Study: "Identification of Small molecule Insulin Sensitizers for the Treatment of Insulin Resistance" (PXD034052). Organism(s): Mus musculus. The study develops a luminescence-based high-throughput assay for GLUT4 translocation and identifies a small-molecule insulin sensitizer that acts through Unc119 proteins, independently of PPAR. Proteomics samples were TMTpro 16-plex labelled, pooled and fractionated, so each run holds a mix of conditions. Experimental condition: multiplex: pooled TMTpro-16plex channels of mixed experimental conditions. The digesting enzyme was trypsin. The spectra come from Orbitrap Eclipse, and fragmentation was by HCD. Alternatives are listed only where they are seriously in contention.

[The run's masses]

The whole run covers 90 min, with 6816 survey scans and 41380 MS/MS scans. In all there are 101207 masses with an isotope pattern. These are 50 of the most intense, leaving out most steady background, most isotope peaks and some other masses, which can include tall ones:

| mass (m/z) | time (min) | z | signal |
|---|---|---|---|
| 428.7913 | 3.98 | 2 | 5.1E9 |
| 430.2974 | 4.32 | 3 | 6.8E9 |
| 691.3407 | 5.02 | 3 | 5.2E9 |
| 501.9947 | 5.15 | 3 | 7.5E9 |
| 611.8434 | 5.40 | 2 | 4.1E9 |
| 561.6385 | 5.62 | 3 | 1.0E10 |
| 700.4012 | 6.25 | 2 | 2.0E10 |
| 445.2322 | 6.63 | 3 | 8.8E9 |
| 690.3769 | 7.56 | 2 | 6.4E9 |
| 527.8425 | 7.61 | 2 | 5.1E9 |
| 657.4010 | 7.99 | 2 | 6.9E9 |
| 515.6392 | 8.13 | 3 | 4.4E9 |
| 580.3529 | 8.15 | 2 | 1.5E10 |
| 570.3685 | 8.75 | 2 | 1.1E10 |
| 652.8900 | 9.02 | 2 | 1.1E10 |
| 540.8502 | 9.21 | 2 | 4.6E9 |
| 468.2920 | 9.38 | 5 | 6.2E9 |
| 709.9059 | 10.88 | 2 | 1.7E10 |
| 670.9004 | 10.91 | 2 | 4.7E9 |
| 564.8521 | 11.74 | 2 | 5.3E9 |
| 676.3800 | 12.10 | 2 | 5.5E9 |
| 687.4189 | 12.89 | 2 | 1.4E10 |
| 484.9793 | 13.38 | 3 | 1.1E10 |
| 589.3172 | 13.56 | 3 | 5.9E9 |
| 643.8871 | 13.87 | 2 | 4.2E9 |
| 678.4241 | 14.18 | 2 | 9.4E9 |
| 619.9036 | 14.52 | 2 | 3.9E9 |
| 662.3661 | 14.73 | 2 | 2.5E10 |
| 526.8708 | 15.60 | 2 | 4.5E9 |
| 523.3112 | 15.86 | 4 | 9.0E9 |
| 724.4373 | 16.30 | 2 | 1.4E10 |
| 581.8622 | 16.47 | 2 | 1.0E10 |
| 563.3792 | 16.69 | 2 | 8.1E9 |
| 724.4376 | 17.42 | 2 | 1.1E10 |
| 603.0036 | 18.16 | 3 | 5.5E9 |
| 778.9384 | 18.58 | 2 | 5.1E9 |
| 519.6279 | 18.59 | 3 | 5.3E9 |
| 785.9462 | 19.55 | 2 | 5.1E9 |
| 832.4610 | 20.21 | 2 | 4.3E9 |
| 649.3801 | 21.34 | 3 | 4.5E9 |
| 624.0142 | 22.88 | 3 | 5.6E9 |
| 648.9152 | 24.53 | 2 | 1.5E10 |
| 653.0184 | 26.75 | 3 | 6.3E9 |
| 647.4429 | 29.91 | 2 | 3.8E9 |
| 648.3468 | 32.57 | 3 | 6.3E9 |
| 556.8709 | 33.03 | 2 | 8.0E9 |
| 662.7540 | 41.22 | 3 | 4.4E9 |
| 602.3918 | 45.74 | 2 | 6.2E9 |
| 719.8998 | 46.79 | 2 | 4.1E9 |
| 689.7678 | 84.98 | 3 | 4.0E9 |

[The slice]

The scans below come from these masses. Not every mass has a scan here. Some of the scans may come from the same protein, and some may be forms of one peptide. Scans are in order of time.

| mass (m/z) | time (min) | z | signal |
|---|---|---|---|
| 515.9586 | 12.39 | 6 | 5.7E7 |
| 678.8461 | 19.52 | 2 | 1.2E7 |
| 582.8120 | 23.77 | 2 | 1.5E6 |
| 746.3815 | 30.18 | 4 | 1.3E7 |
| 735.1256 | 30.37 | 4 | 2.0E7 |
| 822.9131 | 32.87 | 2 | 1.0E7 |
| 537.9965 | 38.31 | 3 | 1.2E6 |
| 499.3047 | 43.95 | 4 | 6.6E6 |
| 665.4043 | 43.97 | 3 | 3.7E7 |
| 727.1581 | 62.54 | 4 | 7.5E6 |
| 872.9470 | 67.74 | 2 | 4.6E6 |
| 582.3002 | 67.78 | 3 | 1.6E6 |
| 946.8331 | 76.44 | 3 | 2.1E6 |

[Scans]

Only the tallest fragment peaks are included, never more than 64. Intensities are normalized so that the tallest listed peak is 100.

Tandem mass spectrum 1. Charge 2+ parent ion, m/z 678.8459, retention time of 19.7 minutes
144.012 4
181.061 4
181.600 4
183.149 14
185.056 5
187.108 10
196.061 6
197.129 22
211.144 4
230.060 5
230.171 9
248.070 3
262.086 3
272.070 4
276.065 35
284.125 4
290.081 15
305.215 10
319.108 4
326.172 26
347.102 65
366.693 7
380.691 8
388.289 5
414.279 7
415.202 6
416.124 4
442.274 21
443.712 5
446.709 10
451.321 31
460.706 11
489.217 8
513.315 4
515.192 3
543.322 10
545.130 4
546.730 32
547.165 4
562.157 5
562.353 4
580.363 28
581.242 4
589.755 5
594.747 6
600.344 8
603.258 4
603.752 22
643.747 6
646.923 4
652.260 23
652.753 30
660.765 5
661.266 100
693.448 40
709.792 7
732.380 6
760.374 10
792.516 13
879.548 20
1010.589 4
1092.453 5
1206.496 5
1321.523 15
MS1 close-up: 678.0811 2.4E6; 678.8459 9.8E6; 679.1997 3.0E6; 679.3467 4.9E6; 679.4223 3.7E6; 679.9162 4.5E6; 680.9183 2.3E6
Marked peaks: a2 (248.070), b2 (276.065), whole tag (305.215), a3 (319.108), b3 (347.102), y1 (451.321), b5-H2O (547.165), y2-H2O (562.353), y2 (580.363), y3 (693.448), y4 (792.516), y5 (879.548), y6 (1010.589)
Potential peptides: {"C[Carbamidomethyl]DAMSVLEK[TMTpro]": 0.99}

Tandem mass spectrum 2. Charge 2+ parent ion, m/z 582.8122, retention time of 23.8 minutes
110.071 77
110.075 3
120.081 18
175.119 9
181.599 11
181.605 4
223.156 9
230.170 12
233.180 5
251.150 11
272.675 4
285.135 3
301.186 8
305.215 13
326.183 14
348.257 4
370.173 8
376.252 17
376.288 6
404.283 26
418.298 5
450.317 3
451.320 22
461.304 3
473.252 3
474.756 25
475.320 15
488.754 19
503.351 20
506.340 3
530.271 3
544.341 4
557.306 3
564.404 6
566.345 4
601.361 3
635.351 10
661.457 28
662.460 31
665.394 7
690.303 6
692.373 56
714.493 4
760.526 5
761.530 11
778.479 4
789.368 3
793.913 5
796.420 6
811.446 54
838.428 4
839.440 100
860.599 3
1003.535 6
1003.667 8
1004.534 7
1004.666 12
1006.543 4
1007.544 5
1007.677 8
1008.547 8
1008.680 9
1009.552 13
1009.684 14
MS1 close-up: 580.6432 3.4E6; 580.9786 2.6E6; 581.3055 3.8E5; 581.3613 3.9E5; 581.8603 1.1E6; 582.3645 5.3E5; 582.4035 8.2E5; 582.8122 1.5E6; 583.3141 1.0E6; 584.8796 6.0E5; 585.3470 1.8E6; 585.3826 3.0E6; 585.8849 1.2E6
Marked peaks: Imm-H (110.071), Imm-F (120.081), internal HL-CO (223.156), internal HL (251.150), internal FH (285.135), whole tag (305.215), y3 (326.183), a1 (348.257), b1 (376.252), y4 (473.252), b2 (475.320), b6(2+) (488.754), y5 (530.271), b3 (635.351), y6 (690.303), b4 (692.373), y7 (789.368), a5 (811.446), b5 (839.440)
Potential peptides: {"[TMTpro]-AVC[Carbamidomethyl]GFHLG": 0.99}

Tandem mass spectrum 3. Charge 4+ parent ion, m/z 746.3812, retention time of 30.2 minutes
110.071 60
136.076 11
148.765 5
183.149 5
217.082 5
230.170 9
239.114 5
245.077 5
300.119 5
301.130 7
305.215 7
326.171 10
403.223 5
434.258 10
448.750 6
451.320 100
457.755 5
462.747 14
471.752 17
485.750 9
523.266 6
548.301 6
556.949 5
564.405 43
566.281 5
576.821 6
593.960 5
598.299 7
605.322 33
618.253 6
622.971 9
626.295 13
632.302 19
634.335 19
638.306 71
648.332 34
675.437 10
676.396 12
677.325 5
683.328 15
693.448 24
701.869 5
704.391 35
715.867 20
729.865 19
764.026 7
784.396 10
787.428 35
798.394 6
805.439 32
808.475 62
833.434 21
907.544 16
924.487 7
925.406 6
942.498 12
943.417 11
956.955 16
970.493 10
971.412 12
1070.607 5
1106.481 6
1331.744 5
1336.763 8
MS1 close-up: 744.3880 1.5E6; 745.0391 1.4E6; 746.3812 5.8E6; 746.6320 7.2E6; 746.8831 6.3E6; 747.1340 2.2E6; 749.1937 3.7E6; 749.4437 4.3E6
Marked peaks: Imm-H (110.071), Imm-Y (136.076), internal TD (217.082), internal TH (239.114), internal DE (245.077), internal YH (301.130), whole tag (305.215), internal PID (326.171), b1 (434.258), y1 (451.320), b6-H2O(2+) (462.747), b6(2+) (471.752), b11(3+) (523.266), b2 (548.301), y2 (564.405), b12(3+) (566.281), b8(2+) (576.821), b3 (605.322), internal PIDYH (626.295), b9(2+) (634.335), b14(3+) (638.306), y3-H2O (675.437), a4 (676.396), y3 (693.448), b4 (704.391), b10(2+) (715.867), b17(3+) (764.026), b11(2+) (784.396), b5-H2O (787.428), b5 (805.439), y4 (808.475), y5 (907.544), b6-H2O (924.487), b6 (942.498), b14(2+) (956.955), y6 (1070.607)
Potential peptides: {"[TMTpro]-ENGVTHPIDYHT[Formyl]TDYVDEIK[TMTpro]": 0.45, "[TMTpro]-ENGVTHPIDYHTT[Formyl]DYVDEIK[TMTpro]": 0.45}
These differ only in where the modification sits.

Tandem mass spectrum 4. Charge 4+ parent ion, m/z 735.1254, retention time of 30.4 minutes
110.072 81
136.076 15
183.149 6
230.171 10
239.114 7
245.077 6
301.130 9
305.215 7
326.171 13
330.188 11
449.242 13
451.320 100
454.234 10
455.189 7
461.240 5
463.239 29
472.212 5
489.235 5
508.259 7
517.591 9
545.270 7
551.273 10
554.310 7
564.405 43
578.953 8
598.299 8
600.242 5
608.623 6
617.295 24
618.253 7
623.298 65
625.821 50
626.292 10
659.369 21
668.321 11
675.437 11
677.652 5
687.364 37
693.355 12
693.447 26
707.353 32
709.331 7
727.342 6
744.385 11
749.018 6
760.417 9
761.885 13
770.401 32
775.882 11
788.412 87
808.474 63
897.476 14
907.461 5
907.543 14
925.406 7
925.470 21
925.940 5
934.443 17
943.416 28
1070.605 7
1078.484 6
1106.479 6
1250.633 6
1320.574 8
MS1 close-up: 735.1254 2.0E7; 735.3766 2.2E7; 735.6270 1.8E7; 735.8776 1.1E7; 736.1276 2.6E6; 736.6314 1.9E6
Marked peaks: Imm-H (110.072), Imm-Y (136.076), internal TH (239.114), internal DE (245.077), internal YH (301.130), whole tag (305.215), internal PID (326.171), y1 (451.320), b6-H2O(2+) (454.234), internal HTTD (455.189), b6(2+) (463.239), internal PIDY (489.235), b11(3+) (517.591), b12(3+) (551.273), y2 (564.405), b14(3+) (623.298), b9(2+) (625.821), internal PIDYH (626.292), a4 (659.369), y3-H2O (675.437), b15(3+) (677.652), b4 (687.364), y3 (693.447), b10(2+) (707.353), internal PIDYHT (727.342), b17(3+) (749.018), a5 (760.417), b5-H2O (770.401), b11(2+) (775.882), b5 (788.412), y4 (808.474), a6 (897.476), b6-H2O (907.461), y5 (907.543), b6 (925.470), b14(2+) (934.443), y6 (1070.605), b9 (1250.633)
Potential peptides: {"[TMTpro]-EN[Ammonia-loss]GVTHPIDYHTTDYVDEIK[TMTpro]": 0.70}

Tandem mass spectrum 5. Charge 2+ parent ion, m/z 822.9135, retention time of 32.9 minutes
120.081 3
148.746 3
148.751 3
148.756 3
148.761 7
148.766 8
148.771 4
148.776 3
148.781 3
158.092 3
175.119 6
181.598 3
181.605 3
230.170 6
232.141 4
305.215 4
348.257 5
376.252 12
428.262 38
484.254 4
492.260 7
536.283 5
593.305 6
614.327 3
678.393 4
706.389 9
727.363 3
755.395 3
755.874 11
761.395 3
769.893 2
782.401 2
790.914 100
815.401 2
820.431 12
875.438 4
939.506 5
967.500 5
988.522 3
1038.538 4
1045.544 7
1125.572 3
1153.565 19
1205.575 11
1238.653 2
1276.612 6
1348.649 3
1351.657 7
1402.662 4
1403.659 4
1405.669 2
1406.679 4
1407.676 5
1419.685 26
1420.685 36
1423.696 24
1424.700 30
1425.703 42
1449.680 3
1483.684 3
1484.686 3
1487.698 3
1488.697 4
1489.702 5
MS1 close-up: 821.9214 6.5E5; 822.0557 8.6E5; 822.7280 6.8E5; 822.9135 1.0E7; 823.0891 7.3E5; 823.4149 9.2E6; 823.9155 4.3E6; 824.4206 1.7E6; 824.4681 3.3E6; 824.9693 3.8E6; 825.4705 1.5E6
Marked peaks: Imm-F (120.081), y1-NH3 (158.092), y1 (175.119), y2 (232.141), whole tag (305.215), a1 (348.257), b1 (376.252), y4-CH4SO (428.262), y4 (492.260), b2 (536.283), b3 (593.305), y6-CH4SO (614.327), a4 (678.393), b4 (706.389), y7-CH4SO (761.395), parent-CH4SO(2+) (790.914), b5 (820.431), y8-CH4SO (875.438), a6 (939.506), b6 (967.500), y9-CH4SO (988.522), b7 (1038.538), y10-CH4SO (1045.544), a8 (1125.572), b8 (1153.565), y11-CH4SO (1205.575)
Potential peptides: {"[TMTpro]-AC[Carbamidomethyl]GLNFADLM[Oxidation]GR": 0.99}

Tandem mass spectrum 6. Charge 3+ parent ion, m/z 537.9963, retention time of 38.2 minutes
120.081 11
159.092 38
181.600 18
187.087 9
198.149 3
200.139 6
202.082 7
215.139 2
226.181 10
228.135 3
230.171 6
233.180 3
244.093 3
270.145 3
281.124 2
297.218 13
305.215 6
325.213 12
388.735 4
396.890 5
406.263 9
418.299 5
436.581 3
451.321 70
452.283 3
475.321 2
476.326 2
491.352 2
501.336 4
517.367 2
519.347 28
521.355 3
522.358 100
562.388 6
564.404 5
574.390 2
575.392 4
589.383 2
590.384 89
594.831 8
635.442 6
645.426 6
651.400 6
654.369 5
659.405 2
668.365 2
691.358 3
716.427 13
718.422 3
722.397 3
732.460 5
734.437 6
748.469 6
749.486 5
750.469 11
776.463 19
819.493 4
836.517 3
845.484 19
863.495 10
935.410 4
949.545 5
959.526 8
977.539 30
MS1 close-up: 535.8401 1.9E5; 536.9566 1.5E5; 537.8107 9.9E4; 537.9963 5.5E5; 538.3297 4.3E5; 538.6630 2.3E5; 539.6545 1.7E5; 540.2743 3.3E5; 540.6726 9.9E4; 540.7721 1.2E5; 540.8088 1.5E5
Marked peaks: Imm-W (159.092), internal NI-CO (200.139), internal SN (202.082), internal NI (228.135), whole tag (305.215), b1 (406.263), y1 (451.321), a2 (491.352), b2-H2O (501.336), b2 (519.347), y2 (522.358), a3 (562.388), b3 (590.384), y3 (635.442), y4-NH3 (732.460), a4 (748.469), y4 (749.486), b4 (776.463), y5-NH3 (819.493), y5 (836.517), b5-H2O (845.484), b5 (863.495), a6 (949.545), b6-H2O (959.526), b6 (977.539)
Potential peptides: {"[TMTpro]-TLAWSNIAK[TMTpro]": 0.99}

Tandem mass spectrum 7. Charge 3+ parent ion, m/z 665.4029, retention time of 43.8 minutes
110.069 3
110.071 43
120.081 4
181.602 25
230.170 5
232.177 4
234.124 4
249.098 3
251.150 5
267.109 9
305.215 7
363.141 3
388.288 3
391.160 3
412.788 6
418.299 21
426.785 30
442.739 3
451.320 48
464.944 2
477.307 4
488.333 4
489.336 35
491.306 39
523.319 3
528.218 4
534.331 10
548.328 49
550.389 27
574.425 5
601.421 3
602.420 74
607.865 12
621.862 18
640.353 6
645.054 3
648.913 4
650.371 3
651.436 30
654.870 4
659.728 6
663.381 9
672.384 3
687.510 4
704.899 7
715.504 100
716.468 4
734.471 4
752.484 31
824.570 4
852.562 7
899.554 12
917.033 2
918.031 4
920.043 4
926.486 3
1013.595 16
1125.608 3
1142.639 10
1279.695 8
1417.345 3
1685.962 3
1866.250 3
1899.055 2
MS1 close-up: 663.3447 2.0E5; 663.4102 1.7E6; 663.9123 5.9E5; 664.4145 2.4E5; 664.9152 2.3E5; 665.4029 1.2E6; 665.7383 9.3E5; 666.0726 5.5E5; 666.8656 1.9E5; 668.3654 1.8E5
Marked peaks: Imm-H (110.071), Imm-F (120.081), internal HE-H2O (249.098), internal LH (251.150), internal HE (267.109), whole tag (305.215), internal ENF (391.160), b1 (418.299), b5(2+) (426.785), y1 (451.320), b2 (489.336), b6(2+) (491.306), internal HENF (528.218), b7(2+) (548.328), y2 (550.389), a3 (574.425), b3 (602.420), b8(2+) (621.862), y8(2+) (640.353), y3 (651.436), parent-NH3(3+) (659.728), b9-H2O(2+) (663.381), b9(2+) (672.384), a4 (687.510), b4 (715.504), y4-H2O (734.471), y4 (752.484), a5 (824.570), b5 (852.562), y5 (899.554), y6 (1013.595), y7-NH3 (1125.608), y7 (1142.639), y8 (1279.695)
Potential peptides: {"[TMTpro]-IAILHENFTTVK[TMTpro]": 0.99}

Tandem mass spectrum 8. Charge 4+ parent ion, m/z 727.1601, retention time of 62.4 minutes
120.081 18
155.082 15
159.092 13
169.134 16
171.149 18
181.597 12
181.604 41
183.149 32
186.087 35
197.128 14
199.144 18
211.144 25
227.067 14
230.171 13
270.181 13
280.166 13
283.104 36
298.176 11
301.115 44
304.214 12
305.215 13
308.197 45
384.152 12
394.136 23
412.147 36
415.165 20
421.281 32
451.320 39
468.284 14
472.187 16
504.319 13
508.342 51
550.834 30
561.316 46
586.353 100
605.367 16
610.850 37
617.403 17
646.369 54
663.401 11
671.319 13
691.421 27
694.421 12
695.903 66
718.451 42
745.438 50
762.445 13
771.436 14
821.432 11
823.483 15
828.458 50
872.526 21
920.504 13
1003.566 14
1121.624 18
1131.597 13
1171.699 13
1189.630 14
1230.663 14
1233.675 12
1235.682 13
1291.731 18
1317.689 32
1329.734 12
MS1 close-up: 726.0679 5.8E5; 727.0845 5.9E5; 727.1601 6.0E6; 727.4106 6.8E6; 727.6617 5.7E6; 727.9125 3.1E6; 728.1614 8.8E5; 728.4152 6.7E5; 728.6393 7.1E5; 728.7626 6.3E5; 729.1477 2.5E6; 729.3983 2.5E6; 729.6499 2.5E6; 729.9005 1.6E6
Marked peaks: internal PG (155.082), internal PV-CO (169.134), internal VV-CO (171.149), a2 (183.149), internal GAG (186.087), internal PV (197.128), internal VV (199.144), b2 (211.144), internal VVA (270.181), internal PVT-H2O (280.166), internal PVT (298.176), y2(2+) (304.214), whole tag (305.215), b3 (308.197), internal PGME (415.165), b4 (421.281), y1 (451.320), y6(2+) (468.284), internal PGMEG (472.187), internal PPLPV (504.319), y8(2+) (561.316), internal PPLPVT (605.367), y9(2+) (610.850), b6 (617.403), y10(2+) (646.369), y11(2+) (695.903), b7 (718.451), y12(2+) (745.438), y4-NH3 (762.445), y14(2+) (823.483), b9 (872.526), b10 (1003.566), y8 (1121.624), b12 (1189.630), y10 (1291.731), b14 (1317.689)
Potential peptides: {"LPPLPVTPGMEGAGVVVAVGEGVGDRK[TMTpro]": 0.98}

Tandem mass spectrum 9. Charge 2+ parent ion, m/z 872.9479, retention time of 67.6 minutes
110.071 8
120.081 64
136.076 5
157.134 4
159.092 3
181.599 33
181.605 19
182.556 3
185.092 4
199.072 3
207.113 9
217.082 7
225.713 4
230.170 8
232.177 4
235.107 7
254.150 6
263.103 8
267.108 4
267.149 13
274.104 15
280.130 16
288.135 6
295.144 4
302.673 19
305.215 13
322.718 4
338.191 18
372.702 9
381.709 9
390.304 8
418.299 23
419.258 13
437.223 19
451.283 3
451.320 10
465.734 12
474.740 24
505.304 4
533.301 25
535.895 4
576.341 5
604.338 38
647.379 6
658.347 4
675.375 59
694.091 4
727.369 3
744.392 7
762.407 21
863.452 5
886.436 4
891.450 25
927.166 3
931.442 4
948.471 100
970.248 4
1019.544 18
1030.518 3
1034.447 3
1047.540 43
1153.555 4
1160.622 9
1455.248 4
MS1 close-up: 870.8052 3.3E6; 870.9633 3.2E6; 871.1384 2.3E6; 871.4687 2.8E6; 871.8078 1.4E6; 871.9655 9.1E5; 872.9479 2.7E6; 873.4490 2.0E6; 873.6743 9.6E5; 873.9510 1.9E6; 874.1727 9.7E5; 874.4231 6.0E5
Marked peaks: Imm-F (120.081), internal SE-H2O (199.072), internal SF-CO (207.113), internal SE (217.082), internal SF (235.107), y2-NH3 (263.103), internal FF-CO (267.149), internal SEG (274.104), y2 (280.130), internal FF (295.144), whole tag (305.215), b1 (419.258), a2 (505.304), b2 (533.301), a3 (576.341), b3 (604.338), a4 (647.379), b4-NH3 (658.347), b4 (675.375), b5-H2O (744.392), b5 (762.407), a6 (863.452), b6 (891.450), b7-NH3 (931.442), b7 (948.471), a8 (1019.544), b8-NH3 (1030.518), b8 (1047.540), b9 (1160.622)
Potential peptides: {"[TMTpro]-NNAASEGVLASFFN": 0.99}

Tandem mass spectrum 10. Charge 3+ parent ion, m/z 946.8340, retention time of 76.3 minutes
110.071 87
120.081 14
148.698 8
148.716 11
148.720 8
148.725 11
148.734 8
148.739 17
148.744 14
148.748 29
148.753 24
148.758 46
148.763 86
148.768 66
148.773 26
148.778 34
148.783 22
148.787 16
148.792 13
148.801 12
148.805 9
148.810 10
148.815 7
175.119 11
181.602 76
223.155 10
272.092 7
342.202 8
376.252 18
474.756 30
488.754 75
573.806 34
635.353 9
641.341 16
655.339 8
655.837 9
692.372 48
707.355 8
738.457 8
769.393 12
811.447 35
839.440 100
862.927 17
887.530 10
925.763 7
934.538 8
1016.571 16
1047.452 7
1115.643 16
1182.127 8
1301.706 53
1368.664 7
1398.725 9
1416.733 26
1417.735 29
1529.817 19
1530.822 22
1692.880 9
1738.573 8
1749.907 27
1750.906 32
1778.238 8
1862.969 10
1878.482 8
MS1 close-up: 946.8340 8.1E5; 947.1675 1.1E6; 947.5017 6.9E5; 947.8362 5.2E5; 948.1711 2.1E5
Compared with scan 2, this peptide measures about 1673.87 Da heavier. The peaks in common include that scan's b1, b3, b4, b5 and b6(2+).
Marked peaks: Imm-H (110.071), Imm-F (120.081), y1 (175.119), internal VEL (342.202), b1 (376.252), b6(2+) (488.754), b8(2+) (573.806), b3 (635.353), b9(2+) (655.339), b9(2+) M+1 (655.837), b4 (692.372), b11(2+) (769.393), a5 (811.447), b5 (839.440), y8 (887.530), y9 (1016.571), y10 (1115.643), y12 (1301.706), y13-H2O (1398.725), y13 (1416.733), y13 M+1 (1417.735), y14 (1529.817), y14 M+1 (1530.822), y15 (1692.880), y16 (1749.907), y16 M+1 (1750.906)
Potential peptides: {"[TMTpro]-AVC[Carbamidomethyl]GFHLGYLDGEVELVNSVVTR": 0.99}

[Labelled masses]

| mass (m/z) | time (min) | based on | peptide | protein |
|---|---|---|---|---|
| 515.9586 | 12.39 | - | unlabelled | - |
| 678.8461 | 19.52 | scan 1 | C[Carbamidomethyl]DAMSVLEK[TMTpro] | Dync1li2 |
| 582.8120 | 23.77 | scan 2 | [TMTpro]-AVC[Carbamidomethyl]GFHLG | Vat1 |
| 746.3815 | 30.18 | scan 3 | [TMTpro]-ENGVTHPIDYHT[Formyl]TDYVDEIK[TMTpro] (site uncertain) | Vat1 |
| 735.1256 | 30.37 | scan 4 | [TMTpro]-EN[Ammonia-loss]GVTHPIDYHTTDYVDEIK[TMTpro] (uncertain) | Vat1, if the peptide is right |
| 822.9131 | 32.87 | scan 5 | [TMTpro]-AC[Carbamidomethyl]GLNFADLM[Oxidation]GR | Vat1 |
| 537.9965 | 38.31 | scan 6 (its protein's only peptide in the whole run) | [TMTpro]-TLAWSNIAK[TMTpro] | Nsmaf (rests on one peptide) |
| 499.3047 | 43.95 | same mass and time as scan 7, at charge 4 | [TMTpro]-IAILHENFTTVK[TMTpro] | Dync1li2 |
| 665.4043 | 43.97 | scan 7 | [TMTpro]-IAILHENFTTVK[TMTpro] | Dync1li2 |
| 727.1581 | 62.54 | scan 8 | LPPLPVTPGMEGAGVVVAVGEGVGDRK[TMTpro] | Vat1 |
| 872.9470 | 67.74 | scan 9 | [TMTpro]-NNAASEGVLASFFN | Dync1li2 |
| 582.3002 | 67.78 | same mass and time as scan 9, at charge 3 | [TMTpro]-NNAASEGVLASFFN | Dync1li2 |
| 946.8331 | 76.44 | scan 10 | [TMTpro]-AVC[Carbamidomethyl]GFHLGYLDGEVELVNSVVTR | Vat1 |

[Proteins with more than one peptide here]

- Scans 1, 7 and 9: 3 peptides of Cytoplasmic dynein 1 light intermediate chain 2 (Dync1li2, Q6PDL0). These scans cover residues 234-242, 320-331 and 421-434 of its 492 residues.
- Scans 2, 3, 5, 8 and 10: 5 peptides of Synaptic vesicle membrane protein VAT-1 homolog (Vat1, Q62465). These scans cover residues 98-109, 116-142, 244-263 and 335-357 of its 406 residues. Scan 4 may belong here too.